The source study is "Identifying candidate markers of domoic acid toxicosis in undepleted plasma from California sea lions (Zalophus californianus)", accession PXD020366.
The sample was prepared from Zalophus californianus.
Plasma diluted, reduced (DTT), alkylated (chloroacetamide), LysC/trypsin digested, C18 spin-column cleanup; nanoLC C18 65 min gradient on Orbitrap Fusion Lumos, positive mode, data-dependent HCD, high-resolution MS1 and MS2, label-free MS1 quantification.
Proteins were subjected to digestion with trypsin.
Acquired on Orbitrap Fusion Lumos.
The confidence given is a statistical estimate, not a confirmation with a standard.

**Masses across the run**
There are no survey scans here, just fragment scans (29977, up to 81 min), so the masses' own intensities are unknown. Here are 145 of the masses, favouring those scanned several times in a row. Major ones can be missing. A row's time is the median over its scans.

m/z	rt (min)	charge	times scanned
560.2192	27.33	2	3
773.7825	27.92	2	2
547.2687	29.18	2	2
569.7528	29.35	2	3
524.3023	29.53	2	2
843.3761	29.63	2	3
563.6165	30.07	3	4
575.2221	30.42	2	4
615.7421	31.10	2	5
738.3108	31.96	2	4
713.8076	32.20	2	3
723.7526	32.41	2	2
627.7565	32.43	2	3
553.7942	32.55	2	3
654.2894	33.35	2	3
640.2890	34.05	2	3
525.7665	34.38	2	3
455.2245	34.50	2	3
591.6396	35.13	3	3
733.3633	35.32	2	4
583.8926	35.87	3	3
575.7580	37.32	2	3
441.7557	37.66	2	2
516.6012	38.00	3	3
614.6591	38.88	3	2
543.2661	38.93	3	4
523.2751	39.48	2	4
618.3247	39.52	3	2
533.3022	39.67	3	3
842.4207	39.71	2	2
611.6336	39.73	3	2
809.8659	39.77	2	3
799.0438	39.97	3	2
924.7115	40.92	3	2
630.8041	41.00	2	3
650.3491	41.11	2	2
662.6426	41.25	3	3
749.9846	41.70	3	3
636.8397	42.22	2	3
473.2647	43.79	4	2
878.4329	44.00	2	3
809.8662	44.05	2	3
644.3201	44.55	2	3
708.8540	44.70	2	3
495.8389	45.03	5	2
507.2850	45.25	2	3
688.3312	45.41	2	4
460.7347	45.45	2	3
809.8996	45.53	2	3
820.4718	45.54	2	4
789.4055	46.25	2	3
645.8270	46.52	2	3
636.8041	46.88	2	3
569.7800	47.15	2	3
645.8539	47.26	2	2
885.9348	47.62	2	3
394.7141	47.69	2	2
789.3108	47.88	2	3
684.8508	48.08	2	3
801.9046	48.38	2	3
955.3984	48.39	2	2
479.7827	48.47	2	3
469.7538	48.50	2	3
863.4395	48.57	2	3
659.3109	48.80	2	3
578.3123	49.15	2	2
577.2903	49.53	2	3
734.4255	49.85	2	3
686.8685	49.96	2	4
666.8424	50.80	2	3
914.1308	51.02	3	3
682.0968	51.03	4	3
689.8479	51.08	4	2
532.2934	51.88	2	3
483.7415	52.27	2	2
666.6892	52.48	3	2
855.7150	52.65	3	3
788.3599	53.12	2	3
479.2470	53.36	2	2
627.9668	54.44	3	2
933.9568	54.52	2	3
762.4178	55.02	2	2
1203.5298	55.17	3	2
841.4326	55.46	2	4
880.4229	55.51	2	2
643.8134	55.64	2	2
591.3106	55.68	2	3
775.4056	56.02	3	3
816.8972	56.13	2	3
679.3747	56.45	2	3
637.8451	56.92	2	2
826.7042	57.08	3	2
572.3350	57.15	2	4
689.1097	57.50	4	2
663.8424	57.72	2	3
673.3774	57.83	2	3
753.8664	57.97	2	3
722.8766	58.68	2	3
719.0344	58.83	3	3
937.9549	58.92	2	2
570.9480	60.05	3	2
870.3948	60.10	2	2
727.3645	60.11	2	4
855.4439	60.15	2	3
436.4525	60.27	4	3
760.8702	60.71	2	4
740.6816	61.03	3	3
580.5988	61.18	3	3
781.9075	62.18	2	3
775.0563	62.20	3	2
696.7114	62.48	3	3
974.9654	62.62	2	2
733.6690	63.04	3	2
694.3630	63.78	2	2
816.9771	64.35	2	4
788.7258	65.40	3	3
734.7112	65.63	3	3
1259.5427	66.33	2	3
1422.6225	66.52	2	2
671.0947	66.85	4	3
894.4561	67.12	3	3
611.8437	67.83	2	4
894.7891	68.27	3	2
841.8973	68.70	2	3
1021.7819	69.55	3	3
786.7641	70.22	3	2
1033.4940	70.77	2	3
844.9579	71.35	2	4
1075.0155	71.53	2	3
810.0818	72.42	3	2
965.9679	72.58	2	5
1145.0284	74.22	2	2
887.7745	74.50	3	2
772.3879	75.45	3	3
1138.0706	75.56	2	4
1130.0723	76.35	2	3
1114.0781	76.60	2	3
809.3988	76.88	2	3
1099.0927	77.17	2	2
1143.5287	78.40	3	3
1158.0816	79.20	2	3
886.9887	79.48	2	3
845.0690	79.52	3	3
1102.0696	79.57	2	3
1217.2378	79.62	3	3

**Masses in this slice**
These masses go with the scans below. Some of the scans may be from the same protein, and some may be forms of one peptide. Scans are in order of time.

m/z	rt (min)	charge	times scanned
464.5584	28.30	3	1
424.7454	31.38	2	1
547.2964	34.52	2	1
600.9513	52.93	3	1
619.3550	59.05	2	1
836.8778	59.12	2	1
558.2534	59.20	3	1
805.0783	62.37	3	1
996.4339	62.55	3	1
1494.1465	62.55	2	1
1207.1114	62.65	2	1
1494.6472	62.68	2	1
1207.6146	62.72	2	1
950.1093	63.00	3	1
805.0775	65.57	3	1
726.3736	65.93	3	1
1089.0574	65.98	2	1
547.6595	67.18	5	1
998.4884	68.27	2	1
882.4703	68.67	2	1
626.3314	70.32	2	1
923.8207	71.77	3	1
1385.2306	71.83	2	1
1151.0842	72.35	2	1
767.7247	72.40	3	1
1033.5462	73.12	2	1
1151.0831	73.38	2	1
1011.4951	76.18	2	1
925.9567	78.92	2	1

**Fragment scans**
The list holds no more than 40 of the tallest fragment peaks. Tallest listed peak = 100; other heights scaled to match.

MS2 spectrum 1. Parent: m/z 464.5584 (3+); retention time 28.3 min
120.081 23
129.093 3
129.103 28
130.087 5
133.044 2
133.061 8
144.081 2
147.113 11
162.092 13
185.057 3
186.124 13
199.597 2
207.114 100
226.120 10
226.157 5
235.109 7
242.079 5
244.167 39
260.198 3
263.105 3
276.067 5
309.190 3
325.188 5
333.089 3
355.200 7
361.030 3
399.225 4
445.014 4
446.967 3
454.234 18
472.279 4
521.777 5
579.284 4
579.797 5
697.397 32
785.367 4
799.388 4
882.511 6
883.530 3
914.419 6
Peptide call: SFDC[Carbamidomethyl]GKPQVEPK (99%)
From: Plasminogen (PLG, A0A6J2DWR4)
Ions assigned: 120.081 immonium F | 129.103 y1-H2O | 130.087 y1-NH3 | 133.044 immonium C(cam) | 147.113 y1 | 186.124 int(GK) | 207.114 a2 | 226.120 int(PQ) | 226.157 y2-H2O | 235.109 b2 | 244.167 y2 | 263.105 int(FD) | 276.067 int(DC[Carbamidomethyl]) | 325.188 int(PQV) | 333.089 int(DC[Carbamidomethyl]G) | 355.200 y3-H2O | 454.234 int(PQVE) | 472.279 y4 | 521.777 y9++ | 579.284 y10++ | 697.397 y6 | 882.511 y8

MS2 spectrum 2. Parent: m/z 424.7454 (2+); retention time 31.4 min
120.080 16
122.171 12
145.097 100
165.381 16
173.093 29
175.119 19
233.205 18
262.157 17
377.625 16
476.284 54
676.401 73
Peptide call: ATSLTLSR (65%)
From: Protein Atg16l2 (ATG16L2, A0A6J2BY80), if the peptide is right
Ions assigned: 145.097 a2 | 173.093 b2 | 175.119 y1 | 476.284 y4 | 676.401 y6

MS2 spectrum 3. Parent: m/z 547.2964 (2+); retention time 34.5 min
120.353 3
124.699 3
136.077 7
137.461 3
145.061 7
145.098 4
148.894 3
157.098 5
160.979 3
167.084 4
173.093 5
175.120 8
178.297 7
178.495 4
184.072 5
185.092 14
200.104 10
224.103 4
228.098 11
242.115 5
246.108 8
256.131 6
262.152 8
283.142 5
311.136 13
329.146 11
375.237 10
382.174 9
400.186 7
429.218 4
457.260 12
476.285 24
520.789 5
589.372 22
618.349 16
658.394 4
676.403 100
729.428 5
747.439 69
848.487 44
Peptide call: SASTASLTLSR (60%) / SASATSLTLSR (15%)
Two adjacent residues could be the other way round.
Ions assigned for the leading candidate: 145.098 int(TA-CO) | 173.093 int(TA) | 175.120 y1 | 228.098 b3-H2O | 246.108 b3 | 262.152 y2 | 329.146 b4-H2O | 375.237 y3 | 400.186 b5-H2O | 476.285 y4 | 589.372 y5 | 658.394 y6-H2O | 676.403 y6 | 729.428 y7-H2O | 747.439 y7 | 848.487 y8

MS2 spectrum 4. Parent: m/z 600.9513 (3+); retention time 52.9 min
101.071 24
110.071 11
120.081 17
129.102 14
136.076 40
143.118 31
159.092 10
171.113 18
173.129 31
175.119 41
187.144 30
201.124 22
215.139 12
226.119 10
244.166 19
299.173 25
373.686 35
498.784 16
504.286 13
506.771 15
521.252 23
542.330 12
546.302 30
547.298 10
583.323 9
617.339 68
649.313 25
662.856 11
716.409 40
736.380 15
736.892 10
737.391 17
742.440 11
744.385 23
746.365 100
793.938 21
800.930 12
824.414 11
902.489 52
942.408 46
Peptide call: KLFDYC[Carbamidomethyl]DIPQC[Carbamidomethyl]VSR (90%)
From: Plasminogen (PLG, A0A6J2DWR4)
Ions assigned: 101.071 immonium Q | 120.081 immonium F | 136.076 immonium Y | 175.119 y1 | 373.686 y6++ | 504.286 b4 | 521.252 y4 | 649.313 y5 | 746.365 y6 | 942.408 b7

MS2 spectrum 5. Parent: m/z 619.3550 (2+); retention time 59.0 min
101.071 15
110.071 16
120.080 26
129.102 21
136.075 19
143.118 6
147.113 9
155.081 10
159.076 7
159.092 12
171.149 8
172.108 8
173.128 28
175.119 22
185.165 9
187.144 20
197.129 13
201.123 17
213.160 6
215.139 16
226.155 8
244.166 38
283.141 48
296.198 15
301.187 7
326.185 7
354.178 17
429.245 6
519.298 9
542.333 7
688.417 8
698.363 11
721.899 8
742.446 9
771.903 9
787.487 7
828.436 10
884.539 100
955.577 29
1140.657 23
Peptide call: QPGAPSVIARGGK (65%)
From: Pleckstrin homology domain-containing family D member 1 (PLEKHD1, A0A6J2BFT6), if the peptide is right
Ions assigned: 101.071 a1 | 129.102 y1-H2O | 147.113 y1 | 283.141 b3 | 301.187 y6++ | 326.185 a4 | 354.178 b4 | 787.487 y8 | 884.539 y9 | 955.577 y10

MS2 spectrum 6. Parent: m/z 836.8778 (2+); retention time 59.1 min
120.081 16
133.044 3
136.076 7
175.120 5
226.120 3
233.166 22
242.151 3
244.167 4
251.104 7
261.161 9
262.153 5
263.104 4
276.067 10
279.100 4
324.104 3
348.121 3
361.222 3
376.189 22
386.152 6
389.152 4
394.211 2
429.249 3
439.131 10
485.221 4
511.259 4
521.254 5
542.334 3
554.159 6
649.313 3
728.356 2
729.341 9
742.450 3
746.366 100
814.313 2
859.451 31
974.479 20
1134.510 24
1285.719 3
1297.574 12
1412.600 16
Against scan 4, this peptide measures about 128.09 Da lighter. Recurring here: that scan's y1, y4, y5 and y6. Shifted by that mass: scan 4's b4 to 376.189 (b3 here), b7 to 814.313 (b6 here).
Peptide call: LFDYC[Carbamidomethyl]DIPQC[Carbamidomethyl]VSR (99%)
From: Plasminogen (PLG, A0A6J2DWR4)
Ions assigned: 120.081 immonium F | 133.044 immonium C(cam) | 136.076 immonium Y | 175.120 y1 | 226.120 int(PQ) | 233.166 a2 | 251.104 int(DY-CO) | 261.161 b2 | 262.153 y2 | 263.104 int(FD) | 276.067 int(C[Carbamidomethyl]D) | 279.100 int(DY) | 324.104 int(YC[Carbamidomethyl]) | 361.222 y3 | 376.189 b3 | 386.152 int(PQC[Carbamidomethyl]) | 389.152 int(C[Carbamidomethyl]DI) | 439.131 int(DYC[Carbamidomethyl]) | 485.221 int(PQC[Carbamidomethyl]V) | 521.254 y4 | 554.159 int(DYC[Carbamidomethyl]D) | 649.313 y5 | 728.356 y6-H2O | 729.341 y6-NH3 | 746.366 y6 | 814.313 b6 | 859.451 y7 | 974.479 y8 | 1134.510 y9 | 1297.574 y10 | 1412.600 y11

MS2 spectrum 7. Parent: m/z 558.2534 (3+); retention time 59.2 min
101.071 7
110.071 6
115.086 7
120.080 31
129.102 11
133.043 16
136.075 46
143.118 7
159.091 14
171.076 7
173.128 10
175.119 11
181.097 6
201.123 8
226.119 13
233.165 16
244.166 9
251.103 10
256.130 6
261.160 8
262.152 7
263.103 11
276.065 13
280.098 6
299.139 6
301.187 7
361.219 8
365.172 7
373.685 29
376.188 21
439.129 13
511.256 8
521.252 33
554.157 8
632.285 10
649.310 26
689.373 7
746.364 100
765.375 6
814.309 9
The same neutral mass as scan 6, in a different charge state and at about the same time. Shared peaks include scan 6's b3, b6, y1, y2, y3, y4, y5 and y6.
Peptide call: LFDYC[Carbamidomethyl]DIPQC[Carbamidomethyl]VSR (99%)
From: Plasminogen (PLG, A0A6J2DWR4)
Ions assigned: 101.071 immonium Q | 120.080 immonium F | 133.043 immonium C(cam) | 136.075 immonium Y | 175.119 y1 | 226.119 int(PQ) | 233.165 a2 | 261.160 b2 | 262.152 y2 | 263.103 int(FD) | 276.065 int(C[Carbamidomethyl]D) | 361.219 y3 | 365.172 y6-NH3++ | 373.685 y6++ | 376.188 b3 | 439.129 int(DYC[Carbamidomethyl]) | 521.252 y4 | 554.157 int(DYC[Carbamidomethyl]D) | 632.285 y5-NH3 | 649.310 y5 | 746.364 y6 | 814.309 b6

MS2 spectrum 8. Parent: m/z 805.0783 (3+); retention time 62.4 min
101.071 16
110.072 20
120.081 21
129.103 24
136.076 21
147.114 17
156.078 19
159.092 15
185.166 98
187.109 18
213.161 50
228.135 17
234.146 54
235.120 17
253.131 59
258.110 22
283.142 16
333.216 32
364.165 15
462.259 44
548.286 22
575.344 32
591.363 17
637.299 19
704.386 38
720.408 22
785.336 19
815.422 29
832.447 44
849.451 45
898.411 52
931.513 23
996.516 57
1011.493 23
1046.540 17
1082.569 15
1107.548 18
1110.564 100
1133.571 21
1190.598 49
Peptide call: VILGAHEEFNLGSDVQEIEVSK (99%)
From: Plasminogen (PLG, A0A6J2DWR4)
Ions assigned: 101.071 immonium Q | 110.072 immonium H | 120.081 immonium F | 129.103 y1-H2O | 147.114 y1 | 185.166 a2 | 187.109 int(VS) | 213.161 b2 | 228.135 int(NL) | 234.146 y2 | 258.110 int(QE) | 333.216 y3 | 462.259 y4 | 575.344 y5 | 591.363 b6 | 704.386 y6 | 720.408 b7 | 815.422 y7-NH3 | 832.447 y7 | 849.451 b8 | 931.513 y8 | 996.516 b9 | 1046.540 y9 | 1082.569 a10 | 1110.564 b10 | 1133.571 y10 | 1190.598 y11

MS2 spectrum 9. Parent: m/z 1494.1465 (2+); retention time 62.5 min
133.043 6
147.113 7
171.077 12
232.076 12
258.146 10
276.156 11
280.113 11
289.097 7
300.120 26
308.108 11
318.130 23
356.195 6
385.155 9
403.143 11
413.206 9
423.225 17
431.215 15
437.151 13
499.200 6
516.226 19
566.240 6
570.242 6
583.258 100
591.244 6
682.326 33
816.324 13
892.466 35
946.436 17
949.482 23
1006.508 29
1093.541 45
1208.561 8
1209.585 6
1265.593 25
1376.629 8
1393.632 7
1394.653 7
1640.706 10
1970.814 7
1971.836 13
Peptide call: STELC[Carbamidomethyl]AGNLAGGTDSC[Carbamidomethyl]QGDSGGPLVC[Carbamidomethyl]FEK (99%)
From: Plasminogen (PLG, A0A6J2DWR4)
Ions assigned: 133.043 immonium C(cam) | 147.113 y1 | 171.077 b2-H2O | 232.076 int(C[Carbamidomethyl]A) | 258.146 y2-H2O | 276.156 y2 | 280.113 int(C[Carbamidomethyl]F-CO) | 289.097 int(C[Carbamidomethyl]Q) | 300.120 b3-H2O | 308.108 int(C[Carbamidomethyl]F) | 318.130 b3 | 356.195 int(AGNL) | 403.143 int(C[Carbamidomethyl]AGN) | 413.206 b4-H2O | 423.225 y3 | 431.215 b4 | 437.151 int(C[Carbamidomethyl]FE) | 583.258 y4 | 591.244 b5 | 682.326 y5 | 816.324 b8-NH3 | 892.466 y7 | 946.436 b9 | 949.482 y8 | 1006.508 y9 | 1093.541 y10 | 1208.561 y11 | 1265.593 y12 | 1376.629 y13-NH3 | 1393.632 y13 | 1640.706 y15 | 1970.814 y19

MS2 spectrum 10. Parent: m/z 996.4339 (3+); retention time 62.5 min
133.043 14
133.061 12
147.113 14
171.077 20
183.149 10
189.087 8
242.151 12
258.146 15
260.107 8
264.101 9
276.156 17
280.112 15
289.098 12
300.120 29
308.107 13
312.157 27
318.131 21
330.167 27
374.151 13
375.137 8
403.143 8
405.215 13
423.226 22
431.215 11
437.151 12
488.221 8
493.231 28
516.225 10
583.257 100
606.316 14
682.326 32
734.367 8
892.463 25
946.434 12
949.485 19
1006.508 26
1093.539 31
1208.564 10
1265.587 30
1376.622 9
The same neutral mass as scan 9, in a different charge state and at about the same time. The peaks in common include scan 9's y4, y5, y7, y8, y9, y10, y11 and y12.
Peptide call: STELC[Carbamidomethyl]AGNLAGGTDSC[Carbamidomethyl]QGDSGGPLVC[Carbamidomethyl]FEK (99%)
From: Plasminogen (PLG, A0A6J2DWR4)
Ions assigned: 133.043 immonium C(cam) | 147.113 y1 | 171.077 b2-H2O | 189.087 b2 | 242.151 int(LAG) | 258.146 y2-H2O | 260.107 int(VC[Carbamidomethyl]) | 276.156 y2 | 280.112 int(C[Carbamidomethyl]F-CO) | 289.098 int(C[Carbamidomethyl]Q) | 300.120 b3-H2O | 308.107 int(C[Carbamidomethyl]F) | 318.131 b3 | 403.143 int(C[Carbamidomethyl]AGN) | 405.215 y3-H2O | 423.226 y3 | 431.215 b4 | 437.151 int(C[Carbamidomethyl]FE) | 583.257 y4 | 682.326 y5 | 892.463 y7 | 946.434 b9 | 949.485 y8 | 1006.508 y9 | 1093.539 y10 | 1208.564 y11 | 1265.587 y12 | 1376.622 y13-NH3

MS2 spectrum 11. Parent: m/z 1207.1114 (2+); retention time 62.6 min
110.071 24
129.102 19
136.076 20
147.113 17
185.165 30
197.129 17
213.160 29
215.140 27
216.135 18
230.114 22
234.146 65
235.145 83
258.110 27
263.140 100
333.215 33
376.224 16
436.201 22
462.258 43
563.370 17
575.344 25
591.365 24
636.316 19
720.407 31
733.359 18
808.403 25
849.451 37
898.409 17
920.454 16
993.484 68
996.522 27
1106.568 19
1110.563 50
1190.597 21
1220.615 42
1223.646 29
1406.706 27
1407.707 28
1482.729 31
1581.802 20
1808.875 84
Same neutral mass as scan 8, in a different charge state and at about the same time. Recurring here: scan 8's b9, b10, y1, y2, y3, y4, y5 and y11.
Peptide call: VILGAHEEFNLGSDVQEIEVSK (99%)
From: Plasminogen (PLG, A0A6J2DWR4)
Ions assigned: 110.071 immonium H | 129.102 y1-H2O | 147.113 y1 | 185.165 a2 | 213.160 b2 | 216.135 y2-H2O | 230.114 int(QE-CO) | 234.146 y2 | 258.110 int(QE) | 333.215 y3 | 462.258 y4 | 563.370 a6 | 575.344 y5 | 591.365 b6 | 720.407 b7 | 733.359 b14-NH3++ | 849.451 b8 | 996.522 b9 | 1110.563 b10 | 1190.597 y11 | 1223.646 b11 | 1482.729 b14 | 1581.802 b15

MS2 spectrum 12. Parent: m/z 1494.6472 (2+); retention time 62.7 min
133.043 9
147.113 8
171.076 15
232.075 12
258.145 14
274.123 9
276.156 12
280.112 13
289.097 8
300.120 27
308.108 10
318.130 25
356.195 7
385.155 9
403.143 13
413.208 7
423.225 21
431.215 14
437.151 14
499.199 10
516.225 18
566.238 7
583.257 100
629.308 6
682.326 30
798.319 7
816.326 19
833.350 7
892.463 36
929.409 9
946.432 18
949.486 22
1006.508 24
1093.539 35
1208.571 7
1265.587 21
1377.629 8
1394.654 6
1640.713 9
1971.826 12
Peptide call: STELC[Carbamidomethyl]AGNLAGGTDSC[Carbamidomethyl]QGDSGGPLVC[Carbamidomethyl]FEK selected as M+1 (99%)
From: Plasminogen (PLG, A0A6J2DWR4)
Ions assigned: 133.043 immonium C(cam) | 147.113 y1 | 171.076 b2-H2O | 232.075 int(C[Carbamidomethyl]A) | 258.145 y2-H2O | 274.123 int(LC[Carbamidomethyl]) | 276.156 y2 | 280.112 int(C[Carbamidomethyl]F-CO) | 289.097 int(C[Carbamidomethyl]Q) | 300.120 b3-H2O | 308.108 int(C[Carbamidomethyl]F) | 318.130 b3 | 356.195 int(AGNL) | 403.143 int(C[Carbamidomethyl]AGN) | 413.208 b4-H2O | 423.225 y3 | 431.215 b4 | 437.151 int(C[Carbamidomethyl]FE) | 583.257 y4 | 682.326 y5 | 816.326 b8-NH3 | 833.350 b8 | 892.463 y7 | 929.409 b9-NH3 | 946.432 b9 | 949.486 y8 | 1006.508 y9 | 1093.539 y10 | 1208.571 y11 | 1265.587 y12 | 1640.713 y15

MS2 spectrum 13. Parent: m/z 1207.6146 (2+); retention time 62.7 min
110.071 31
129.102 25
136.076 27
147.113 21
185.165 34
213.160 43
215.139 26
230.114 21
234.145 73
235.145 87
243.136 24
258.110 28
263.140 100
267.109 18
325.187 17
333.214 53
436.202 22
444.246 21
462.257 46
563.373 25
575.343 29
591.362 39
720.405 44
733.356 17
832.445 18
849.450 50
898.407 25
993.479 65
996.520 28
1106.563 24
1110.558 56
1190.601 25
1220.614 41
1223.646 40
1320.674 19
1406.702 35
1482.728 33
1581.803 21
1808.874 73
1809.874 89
Peptide call: VILGAHEEFNLGSDVQEIEVSK selected as M+1 (99%)
From: Plasminogen (PLG, A0A6J2DWR4)
Ions assigned: 110.071 immonium H | 129.102 y1-H2O | 147.113 y1 | 185.165 a2 | 213.160 b2 | 215.139 int(EI-CO) | 230.114 int(QE-CO) | 234.145 y2 | 243.136 int(EI) | 258.110 int(QE) | 267.109 int(HE) | 333.214 y3 | 444.246 y4-H2O | 462.257 y4 | 575.343 y5 | 591.362 b6 | 720.405 b7 | 733.356 b14-NH3++ | 832.445 y7 | 849.450 b8 | 996.520 b9 | 1110.558 b10 | 1190.601 y11 | 1223.646 b11 | 1482.728 b14 | 1581.803 b15

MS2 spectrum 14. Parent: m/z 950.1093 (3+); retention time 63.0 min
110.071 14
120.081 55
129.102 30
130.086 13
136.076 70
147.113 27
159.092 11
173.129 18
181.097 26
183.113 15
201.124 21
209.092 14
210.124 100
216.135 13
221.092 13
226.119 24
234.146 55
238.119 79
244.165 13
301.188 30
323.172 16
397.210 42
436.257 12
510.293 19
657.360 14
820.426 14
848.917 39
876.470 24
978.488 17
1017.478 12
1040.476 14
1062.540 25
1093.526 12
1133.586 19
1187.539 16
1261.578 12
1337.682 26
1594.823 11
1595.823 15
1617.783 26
Peptide call: unknown

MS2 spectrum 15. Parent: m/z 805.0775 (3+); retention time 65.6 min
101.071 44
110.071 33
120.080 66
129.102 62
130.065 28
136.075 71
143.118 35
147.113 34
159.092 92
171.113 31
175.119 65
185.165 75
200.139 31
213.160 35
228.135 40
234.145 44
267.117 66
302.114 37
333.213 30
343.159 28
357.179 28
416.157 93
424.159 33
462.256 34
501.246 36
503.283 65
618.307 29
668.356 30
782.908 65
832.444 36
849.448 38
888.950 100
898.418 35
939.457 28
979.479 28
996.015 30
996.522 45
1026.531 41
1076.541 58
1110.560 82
The same precursor as scan 8, but 3 min later. Shared peaks include that scan's b8, b9, b10, y1, y2, y3, y4 and y7.
Peptide call: VILGAHEEFNLGSDVQEIEVSK (90%)
From: Plasminogen (PLG, A0A6J2DWR4)
Ions assigned: 101.071 immonium Q | 110.071 immonium H | 120.080 immonium F | 129.102 y1-H2O | 147.113 y1 | 185.165 a2 | 213.160 b2 | 234.145 y2 | 333.213 y3 | 343.159 int(DVQ) | 357.179 int(VQE) | 462.256 y4 | 832.444 y7 | 849.448 b8 | 996.522 b9 | 1110.560 b10

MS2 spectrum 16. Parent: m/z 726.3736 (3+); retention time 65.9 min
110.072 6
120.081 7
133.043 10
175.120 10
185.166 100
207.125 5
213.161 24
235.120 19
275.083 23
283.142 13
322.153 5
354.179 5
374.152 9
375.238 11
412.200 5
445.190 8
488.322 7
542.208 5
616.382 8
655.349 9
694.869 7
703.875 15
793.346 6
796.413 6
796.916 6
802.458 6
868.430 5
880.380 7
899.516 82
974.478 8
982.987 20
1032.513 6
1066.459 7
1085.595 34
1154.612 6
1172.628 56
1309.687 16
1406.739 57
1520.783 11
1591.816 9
Peptide call: IVGGC[Carbamidomethyl]VANPHSWPWQISLR (99%)
From: Plasminogen (PLG, A0A6J2DWR4)
Ions assigned: 110.072 immonium H | 133.043 immonium C(cam) | 175.120 y1 | 185.166 a2 | 207.125 int(PH-CO) | 213.161 b2 | 235.120 int(PH) | 275.083 int(GGC[Carbamidomethyl]) | 283.142 int(ANP) | 322.153 int(PHS) | 374.152 int(VGGC[Carbamidomethyl]) | 375.238 y3 | 412.200 int(PWQ) | 445.190 int(C[Carbamidomethyl]VAN) | 488.322 y4 | 616.382 y5 | 655.349 y10++ | 694.869 y11-H2O++ | 703.875 y11++ | 796.413 y13++ | 796.916 y13++ 13C | 802.458 y6 | 899.516 y7 | 974.478 y17-NH3++ | 982.987 y17++ | 1032.513 y18++ | 1085.595 y8 | 1154.612 y9-H2O | 1172.628 y9 | 1309.687 y10 | 1406.739 y11 | 1520.783 y12 | 1591.816 y13

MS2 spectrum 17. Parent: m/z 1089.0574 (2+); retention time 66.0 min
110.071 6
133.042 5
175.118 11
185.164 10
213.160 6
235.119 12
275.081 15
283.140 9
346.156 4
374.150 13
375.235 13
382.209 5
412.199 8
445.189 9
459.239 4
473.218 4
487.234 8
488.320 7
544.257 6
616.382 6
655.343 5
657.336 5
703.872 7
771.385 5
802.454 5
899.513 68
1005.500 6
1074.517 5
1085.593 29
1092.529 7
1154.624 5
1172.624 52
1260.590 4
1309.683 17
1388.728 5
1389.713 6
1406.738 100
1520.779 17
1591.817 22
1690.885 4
The same neutral mass as scan 16, in a different charge state and at about the same time. The peaks in common include that scan's y8, y9, y10, y10++, y11, y11++, y12 and y13.
Peptide call: IVGGC[Carbamidomethyl]VANPHSWPWQISLR (99%)
From: Plasminogen (PLG, A0A6J2DWR4)
Ions assigned: 110.071 immonium H | 133.042 immonium C(cam) | 175.118 y1 | 185.164 a2 | 213.160 b2 | 235.119 int(PH) | 275.081 int(GGC[Carbamidomethyl]) | 283.140 int(ANP) | 374.150 int(VGGC[Carbamidomethyl]) | 375.235 y3 | 382.209 int(VANP) | 412.199 int(PWQ) | 445.189 int(C[Carbamidomethyl]VAN) | 459.239 a5 | 487.234 b5 | 488.320 y4 | 616.382 y5 | 655.343 y10++ | 657.336 b7 | 703.872 y11++ | 771.385 b8 | 802.454 y6 | 899.513 y7 | 1005.500 b10 | 1074.517 b11-H2O | 1085.593 y8 | 1092.529 b11 | 1172.624 y9 | 1260.590 b12-H2O | 1309.683 y10 | 1388.728 y11-H2O | 1389.713 y11-NH3 | 1406.738 y11 | 1520.779 y12 | 1591.817 y13 | 1690.885 y14

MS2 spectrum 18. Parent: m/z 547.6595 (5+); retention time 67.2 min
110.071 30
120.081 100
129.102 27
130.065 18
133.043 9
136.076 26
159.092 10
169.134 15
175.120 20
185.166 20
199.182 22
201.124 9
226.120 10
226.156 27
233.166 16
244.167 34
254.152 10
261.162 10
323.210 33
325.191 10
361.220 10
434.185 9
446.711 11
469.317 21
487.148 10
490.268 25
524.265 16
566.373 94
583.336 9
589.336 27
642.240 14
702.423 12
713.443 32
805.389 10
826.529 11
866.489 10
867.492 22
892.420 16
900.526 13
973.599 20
Peptide call: no reliable match

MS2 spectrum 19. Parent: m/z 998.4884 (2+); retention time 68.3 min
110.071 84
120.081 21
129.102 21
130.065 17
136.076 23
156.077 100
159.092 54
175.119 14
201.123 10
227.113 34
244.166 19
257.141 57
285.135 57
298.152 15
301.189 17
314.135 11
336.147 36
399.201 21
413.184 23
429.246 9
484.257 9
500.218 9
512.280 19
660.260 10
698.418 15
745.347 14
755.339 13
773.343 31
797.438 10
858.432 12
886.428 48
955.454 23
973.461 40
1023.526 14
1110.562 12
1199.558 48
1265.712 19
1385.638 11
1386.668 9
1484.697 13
Peptide call: HFC[Carbamidomethyl]GGTLISPEWVLTAAH (99%)
From: Plasminogen (PLG, A0A6J2DWR4)
Ions assigned: 110.071 immonium H | 120.081 immonium F | 156.077 y1 | 159.092 immonium W | 201.123 int(IS) | 227.113 y2 | 257.141 a2 | 285.135 b2 | 298.152 y3 | 314.135 int(SPE) | 399.201 y4 | 413.184 int(PEW) | 500.218 int(SPEW) | 512.280 y5 | 660.260 b6 | 745.347 a7 | 755.339 b7-H2O | 773.343 b7 | 797.438 y7 | 858.432 a8 | 886.428 b8 | 955.454 b9-H2O | 973.461 b9 | 1023.526 y9 | 1110.562 y10 | 1199.558 b11 | 1385.638 b12 | 1484.697 b13

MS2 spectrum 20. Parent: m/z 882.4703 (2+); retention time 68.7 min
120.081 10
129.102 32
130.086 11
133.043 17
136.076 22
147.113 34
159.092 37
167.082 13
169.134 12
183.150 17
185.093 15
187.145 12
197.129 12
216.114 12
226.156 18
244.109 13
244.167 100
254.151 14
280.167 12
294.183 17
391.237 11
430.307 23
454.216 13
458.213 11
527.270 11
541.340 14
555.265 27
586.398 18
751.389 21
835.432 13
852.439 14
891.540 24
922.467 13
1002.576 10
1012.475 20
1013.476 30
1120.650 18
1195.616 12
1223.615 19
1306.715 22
Peptide call: ITGWGETQGTFGVGLLK (90%)
From: Plasminogen (PLG, A0A6J2DWR4)
Ions assigned: 120.081 immonium F | 129.102 y1-H2O | 130.086 y1-NH3 | 147.113 y1 | 159.092 immonium W | 187.145 a2 | 197.129 b2-H2O | 216.114 int(GW-CO) | 244.109 int(GW) | 244.167 a3 | 254.151 b3-H2O | 430.307 y4 | 586.398 y6 | 891.540 y9 | 1002.576 y10-NH3 | 1013.476 b10-H2O | 1120.650 y11 | 1306.715 y13

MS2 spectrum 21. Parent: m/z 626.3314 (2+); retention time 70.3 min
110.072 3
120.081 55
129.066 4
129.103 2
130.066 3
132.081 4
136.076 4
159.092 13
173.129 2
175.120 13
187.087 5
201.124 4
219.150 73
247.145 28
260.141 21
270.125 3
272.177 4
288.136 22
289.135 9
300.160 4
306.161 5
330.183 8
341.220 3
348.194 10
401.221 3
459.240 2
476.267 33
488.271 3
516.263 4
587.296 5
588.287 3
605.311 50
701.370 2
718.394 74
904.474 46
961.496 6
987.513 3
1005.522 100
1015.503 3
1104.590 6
Peptide call: FVTWIEGIMR (99%)
From: Plasminogen (PLG, A0A6J2DWR4)
Ions assigned: 120.081 immonium F | 159.092 immonium W | 173.129 int(VT-CO) | 175.120 y1 | 201.124 int(VT) | 219.150 a2 | 247.145 b2 | 260.141 int(TW-CO) | 270.125 int(TW-H2O) | 288.136 int(TW) | 289.135 y2-NH3 | 300.160 int(IEG) | 306.161 y2 | 330.183 b3-H2O | 348.194 b3 | 401.221 int(TWI) | 459.240 y4-NH3 | 476.267 y4 | 516.263 b4-H2O | 587.296 y5-H2O | 588.287 y5-NH3 | 605.311 y5 | 701.370 y6-NH3 | 718.394 y6 | 904.474 y7 | 987.513 y8-H2O | 1005.522 y8 | 1104.590 y9

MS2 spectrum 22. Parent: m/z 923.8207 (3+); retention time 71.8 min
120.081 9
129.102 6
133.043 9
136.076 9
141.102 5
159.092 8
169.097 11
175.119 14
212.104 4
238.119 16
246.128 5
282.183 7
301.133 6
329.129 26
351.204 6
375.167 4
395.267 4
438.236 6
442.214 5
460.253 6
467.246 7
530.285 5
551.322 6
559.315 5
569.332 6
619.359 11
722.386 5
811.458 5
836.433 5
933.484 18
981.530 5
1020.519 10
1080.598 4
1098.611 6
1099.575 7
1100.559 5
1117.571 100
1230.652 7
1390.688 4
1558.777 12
Peptide call: LSSPAIITSEVIPAC[Carbamidomethyl]LPSPNYVVADR (99%)
From: Plasminogen (PLG, A0A6J2DWR4)
Ions assigned: 133.043 immonium C(cam) | 136.076 immonium Y | 141.102 int(PA-CO) | 169.097 int(PA) | 175.119 y1 | 212.104 int(PN) | 282.183 int(PAI) | 329.129 int(PAC[Carbamidomethyl]) | 375.167 int(PNY) | 395.267 int(PAII) | 438.236 b5-H2O | 442.214 int(IPAC[Carbamidomethyl]) | 460.253 y4 | 467.246 y8++ | 551.322 b6-H2O | 569.332 b6 | 722.386 y6 | 836.433 y7 | 933.484 y8 | 981.530 b10-H2O | 1020.519 y9 | 1080.598 b11-H2O | 1098.611 b11 | 1117.571 y10 | 1230.652 y11 | 1390.688 y12 | 1558.777 y14

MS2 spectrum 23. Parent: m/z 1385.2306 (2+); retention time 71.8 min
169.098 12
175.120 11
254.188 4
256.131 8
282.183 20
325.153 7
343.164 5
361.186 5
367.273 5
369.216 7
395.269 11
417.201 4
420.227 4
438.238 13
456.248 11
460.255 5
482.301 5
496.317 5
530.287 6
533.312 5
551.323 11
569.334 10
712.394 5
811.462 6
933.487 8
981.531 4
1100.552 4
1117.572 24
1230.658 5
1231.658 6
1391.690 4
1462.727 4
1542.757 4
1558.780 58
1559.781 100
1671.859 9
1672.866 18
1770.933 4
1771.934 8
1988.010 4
The same neutral mass as scan 22, at another charge and at about the same time. Recurring here: scan 22's b6, y1, y4, y8, y10, y11 and y14.
Peptide call: LSSPAIITSEVIPAC[Carbamidomethyl]LPSPNYVVADR (90%)
From: Plasminogen (PLG, A0A6J2DWR4)
Ions assigned: 169.098 int(PA) | 175.120 y1 | 256.131 int(SPA) | 282.183 int(PAI) | 343.164 int(SSPA) | 361.186 y3 | 369.216 int(SPAI) | 395.269 int(PAII) | 417.201 int(TSEV) | 438.238 b5-H2O | 456.248 b5 | 460.255 y4 | 496.317 int(PAIIT) | 551.323 b6-H2O | 569.334 b6 | 933.487 y8 | 981.531 b10-H2O | 1100.552 y10-NH3 | 1117.572 y10 | 1230.658 y11 | 1231.658 y11 13C | 1558.780 y14 | 1559.781 y14 13C | 1671.859 y15 | 1672.866 y15 13C | 1770.933 y16

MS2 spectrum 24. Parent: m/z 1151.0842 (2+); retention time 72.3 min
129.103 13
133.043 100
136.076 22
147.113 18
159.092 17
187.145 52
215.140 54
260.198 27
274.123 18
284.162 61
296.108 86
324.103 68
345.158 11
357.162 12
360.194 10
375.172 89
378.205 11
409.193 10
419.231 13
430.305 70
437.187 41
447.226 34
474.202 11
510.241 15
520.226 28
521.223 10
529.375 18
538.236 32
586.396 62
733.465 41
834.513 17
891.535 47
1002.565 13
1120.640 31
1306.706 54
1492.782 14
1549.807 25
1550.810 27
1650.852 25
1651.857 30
Against scan 20, the neutral mass is about 537.23 Da heavier. The peaks in common include that scan's y1, y4, y6, y9, y11 and y13.
Peptide call: TLC[Carbamidomethyl]YITGWGETQGTFGVGLLK (99%)
From: Plasminogen (PLG, A0A6J2DWR4)
Ions assigned: 129.103 y1-H2O | 133.043 immonium C(cam) | 136.076 immonium Y | 147.113 y1 | 159.092 immonium W | 187.145 a2 | 215.140 b2 | 260.198 y2 | 274.123 int(LC[Carbamidomethyl]) | 296.108 int(C[Carbamidomethyl]Y-CO) | 324.103 int(C[Carbamidomethyl]Y) | 345.158 int(TGW) | 357.162 b3-H2O | 360.194 int(YIT-H2O) | 375.172 b3 | 378.205 int(YIT) | 430.305 y4 | 437.187 int(LC[Carbamidomethyl]Y) | 474.202 int(WGET) | 510.241 a4 | 520.226 b4-H2O | 529.375 y5 | 538.236 b4 | 586.396 y6 | 733.465 y7 | 834.513 y8 | 891.535 y9 | 1002.565 y10-NH3 | 1120.640 y11 | 1306.706 y13 | 1492.782 y14 | 1549.807 y15 | 1550.810 y15 13C | 1650.852 y16 | 1651.857 y16 13C

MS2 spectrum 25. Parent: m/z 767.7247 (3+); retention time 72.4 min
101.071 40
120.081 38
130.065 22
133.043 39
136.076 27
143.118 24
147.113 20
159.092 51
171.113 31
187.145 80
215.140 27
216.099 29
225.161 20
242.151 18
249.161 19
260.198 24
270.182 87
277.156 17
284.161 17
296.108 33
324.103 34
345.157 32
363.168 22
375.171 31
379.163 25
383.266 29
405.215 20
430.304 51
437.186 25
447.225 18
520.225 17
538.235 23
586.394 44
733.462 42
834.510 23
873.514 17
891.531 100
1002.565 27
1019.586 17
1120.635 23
Same neutral mass as scan 24, in a different charge state and at about the same time. Shared peaks include that scan's y1, y2, y4, y6, y7, y8, y9 and y11.
Peptide call: TLC[Carbamidomethyl]YITGWGETQGTFGVGLLK (99%)
From: Plasminogen (PLG, A0A6J2DWR4)
Ions assigned: 101.071 immonium Q | 120.081 immonium F | 133.043 immonium C(cam) | 136.076 immonium Y | 143.118 int(GL-CO) | 147.113 y1 | 159.092 immonium W | 171.113 int(GL) | 187.145 y3++ | 215.140 b2 | 249.161 int(YI-CO) | 260.198 y2 | 270.182 int(VGL) | 277.156 int(YI) | 296.108 int(C[Carbamidomethyl]Y-CO) | 324.103 int(C[Carbamidomethyl]Y) | 345.157 int(TGW) | 363.168 int(GTFG) | 375.171 b3 | 383.266 int(VGLL) | 405.215 int(TFGV) | 430.304 y4 | 437.186 int(LC[Carbamidomethyl]Y) | 520.225 b4-H2O | 538.235 b4 | 586.394 y6 | 733.462 y7 | 834.510 y8 | 873.514 y9-H2O | 891.531 y9 | 1002.565 y10-NH3 | 1019.586 y10 | 1120.635 y11

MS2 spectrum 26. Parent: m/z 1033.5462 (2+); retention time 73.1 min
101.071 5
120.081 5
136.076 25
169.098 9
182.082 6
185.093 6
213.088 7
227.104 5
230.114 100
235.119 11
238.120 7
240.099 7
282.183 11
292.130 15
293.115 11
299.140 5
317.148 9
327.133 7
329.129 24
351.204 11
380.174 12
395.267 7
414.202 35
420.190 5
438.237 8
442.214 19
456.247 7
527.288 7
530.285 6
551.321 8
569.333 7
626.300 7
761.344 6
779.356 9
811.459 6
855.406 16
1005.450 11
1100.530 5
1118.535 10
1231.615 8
Relative to scan 22, the neutral mass is about 703.36 Da lighter. Recurring here: that scan's b6. Shifted by that mass: scan 22's y8 to 230.114 (y2 here), y9 to 317.148 (y3 here), y10 to 414.202 (y4 here), y11 to 527.288 (y5 here), y14 to 855.406 (y8 here).
Peptide call: LSSPAIITSEVIPAC[Carbamidomethyl]LPSPN (90%)
From: Plasminogen (PLG, A0A6J2DWR4)
Ions assigned: 169.098 int(PA) | 185.093 int(SP) | 213.088 y2-NH3 | 230.114 y2 | 282.183 int(PAI) | 299.140 y3-H2O | 317.148 y3 | 329.129 int(PAC[Carbamidomethyl]) | 395.267 int(PAII) | 414.202 y4 | 438.237 b5-H2O | 442.214 int(IPAC[Carbamidomethyl]) | 456.247 b5 | 527.288 y5 | 551.321 b6-H2O | 569.333 b6 | 626.300 int(PAC[Carbamidomethyl]LPS) | 855.406 y8

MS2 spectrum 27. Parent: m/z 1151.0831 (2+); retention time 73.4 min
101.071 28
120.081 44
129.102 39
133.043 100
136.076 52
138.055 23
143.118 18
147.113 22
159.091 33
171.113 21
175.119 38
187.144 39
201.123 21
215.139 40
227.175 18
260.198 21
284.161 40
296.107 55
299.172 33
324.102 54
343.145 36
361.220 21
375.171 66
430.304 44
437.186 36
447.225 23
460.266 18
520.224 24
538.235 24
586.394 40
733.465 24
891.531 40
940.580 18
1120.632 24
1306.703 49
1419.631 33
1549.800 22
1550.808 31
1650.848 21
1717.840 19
The same neutral mass as scan 25, in a different charge state. Shared peaks include that scan's b4, y1, y2, y4, y6, y7, y9 and y11.
Peptide call: TLC[Carbamidomethyl]YITGWGETQGTFGVGLLK (99%)
From: Plasminogen (PLG, A0A6J2DWR4)
Ions assigned: 101.071 immonium Q | 120.081 immonium F | 129.102 y1-H2O | 133.043 immonium C(cam) | 136.076 immonium Y | 143.118 int(GL-CO) | 147.113 y1 | 159.091 immonium W | 171.113 int(GL) | 187.144 a2 | 215.139 b2 | 227.175 int(LL) | 260.198 y2 | 296.107 int(C[Carbamidomethyl]Y-CO) | 324.102 int(C[Carbamidomethyl]Y) | 375.171 b3 | 430.304 y4 | 437.186 int(LC[Carbamidomethyl]Y) | 520.224 b4-H2O | 538.235 b4 | 586.394 y6 | 733.465 y7 | 891.531 y9 | 1120.632 y11 | 1306.703 y13 | 1549.800 y15 | 1550.808 y15 13C | 1650.848 y16

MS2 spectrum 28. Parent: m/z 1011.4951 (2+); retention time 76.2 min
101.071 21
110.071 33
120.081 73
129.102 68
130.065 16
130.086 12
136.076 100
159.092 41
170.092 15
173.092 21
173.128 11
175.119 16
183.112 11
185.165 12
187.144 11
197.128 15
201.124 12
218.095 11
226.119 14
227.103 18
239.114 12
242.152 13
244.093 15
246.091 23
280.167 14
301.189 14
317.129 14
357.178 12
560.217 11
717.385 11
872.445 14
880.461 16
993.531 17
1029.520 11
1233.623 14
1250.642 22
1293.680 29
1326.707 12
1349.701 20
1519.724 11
Peptide call: NMADQIVQEIYNQIQSK (90%)
From: Transketolase (TKT, A0A6J2C4K6)
Ions assigned: 101.071 immonium Q | 129.102 y1-H2O | 130.086 y1-NH3 | 136.076 immonium Y | 218.095 a2 | 246.091 b2 | 317.129 b3 | 357.178 int(DQI) | 560.217 b5 | 717.385 y6 | 880.461 y7 | 993.531 y8 | 1233.623 y10-NH3 | 1250.642 y10 | 1349.701 y11

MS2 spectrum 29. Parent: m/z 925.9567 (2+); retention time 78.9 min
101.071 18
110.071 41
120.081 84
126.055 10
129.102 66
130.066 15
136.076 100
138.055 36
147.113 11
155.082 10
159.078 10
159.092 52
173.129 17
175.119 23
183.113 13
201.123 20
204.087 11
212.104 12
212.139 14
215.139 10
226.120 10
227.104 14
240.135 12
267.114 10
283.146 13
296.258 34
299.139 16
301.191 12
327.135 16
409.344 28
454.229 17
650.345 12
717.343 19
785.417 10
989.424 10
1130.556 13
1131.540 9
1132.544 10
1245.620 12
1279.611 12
Peptide call: no peptide assigned

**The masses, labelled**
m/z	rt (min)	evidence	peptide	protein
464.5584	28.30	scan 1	SFDC[Carbamidomethyl]GKPQVEPK	PLG
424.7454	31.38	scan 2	ATSLTLSR (uncertain)	ATG16L2, if the peptide is right
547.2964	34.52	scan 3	SASTASLTLSR (uncertain)	-
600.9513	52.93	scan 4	KLFDYC[Carbamidomethyl]DIPQC[Carbamidomethyl]VSR	PLG
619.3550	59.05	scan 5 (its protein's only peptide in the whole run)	QPGAPSVIARGGK (uncertain)	PLEKHD1, if the peptide is right (rests on one peptide)
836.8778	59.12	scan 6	LFDYC[Carbamidomethyl]DIPQC[Carbamidomethyl]VSR	PLG
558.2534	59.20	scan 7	LFDYC[Carbamidomethyl]DIPQC[Carbamidomethyl]VSR	PLG
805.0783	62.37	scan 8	VILGAHEEFNLGSDVQEIEVSK	PLG
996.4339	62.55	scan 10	STELC[Carbamidomethyl]AGNLAGGTDSC[Carbamidomethyl]QGDSGGPLVC[Carbamidomethyl]FEK	PLG
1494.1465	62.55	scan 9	STELC[Carbamidomethyl]AGNLAGGTDSC[Carbamidomethyl]QGDSGGPLVC[Carbamidomethyl]FEK	PLG
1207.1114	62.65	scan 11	VILGAHEEFNLGSDVQEIEVSK	PLG
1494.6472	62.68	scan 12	STELC[Carbamidomethyl]AGNLAGGTDSC[Carbamidomethyl]QGDSGGPLVC[Carbamidomethyl]FEK selected as M+1	PLG
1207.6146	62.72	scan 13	VILGAHEEFNLGSDVQEIEVSK selected as M+1	PLG
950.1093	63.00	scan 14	unknown	-
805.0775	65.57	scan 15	VILGAHEEFNLGSDVQEIEVSK	PLG
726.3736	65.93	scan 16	IVGGC[Carbamidomethyl]VANPHSWPWQISLR	PLG
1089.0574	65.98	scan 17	IVGGC[Carbamidomethyl]VANPHSWPWQISLR	PLG
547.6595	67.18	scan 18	unknown	-
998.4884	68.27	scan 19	HFC[Carbamidomethyl]GGTLISPEWVLTAAH	PLG
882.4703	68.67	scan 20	ITGWGETQGTFGVGLLK	PLG
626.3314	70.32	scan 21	FVTWIEGIMR	PLG
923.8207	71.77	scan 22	LSSPAIITSEVIPAC[Carbamidomethyl]LPSPNYVVADR	PLG
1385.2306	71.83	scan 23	LSSPAIITSEVIPAC[Carbamidomethyl]LPSPNYVVADR	PLG
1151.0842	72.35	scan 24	TLC[Carbamidomethyl]YITGWGETQGTFGVGLLK	PLG
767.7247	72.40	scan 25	TLC[Carbamidomethyl]YITGWGETQGTFGVGLLK	PLG
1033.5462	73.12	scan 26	LSSPAIITSEVIPAC[Carbamidomethyl]LPSPN	PLG
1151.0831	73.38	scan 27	TLC[Carbamidomethyl]YITGWGETQGTFGVGLLK	PLG
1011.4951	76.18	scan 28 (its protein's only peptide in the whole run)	NMADQIVQEIYNQIQSK	TKT (rests on one peptide)
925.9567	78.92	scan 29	unknown	-

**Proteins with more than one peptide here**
- Scans 1, 4, 6, 7, 8, 9, 10, 11, 12, 13, 15, 16, 17, 19, 20, 21, 22, 23, 24, 25, 26 and 27: 12 peptides of Plasminogen (PLG, A0A6J2DWR4). These scans cover residues 552-577, 583-601, 607-624, 637-658, 673-719, 743-771 and 801-810 of its 812 residues.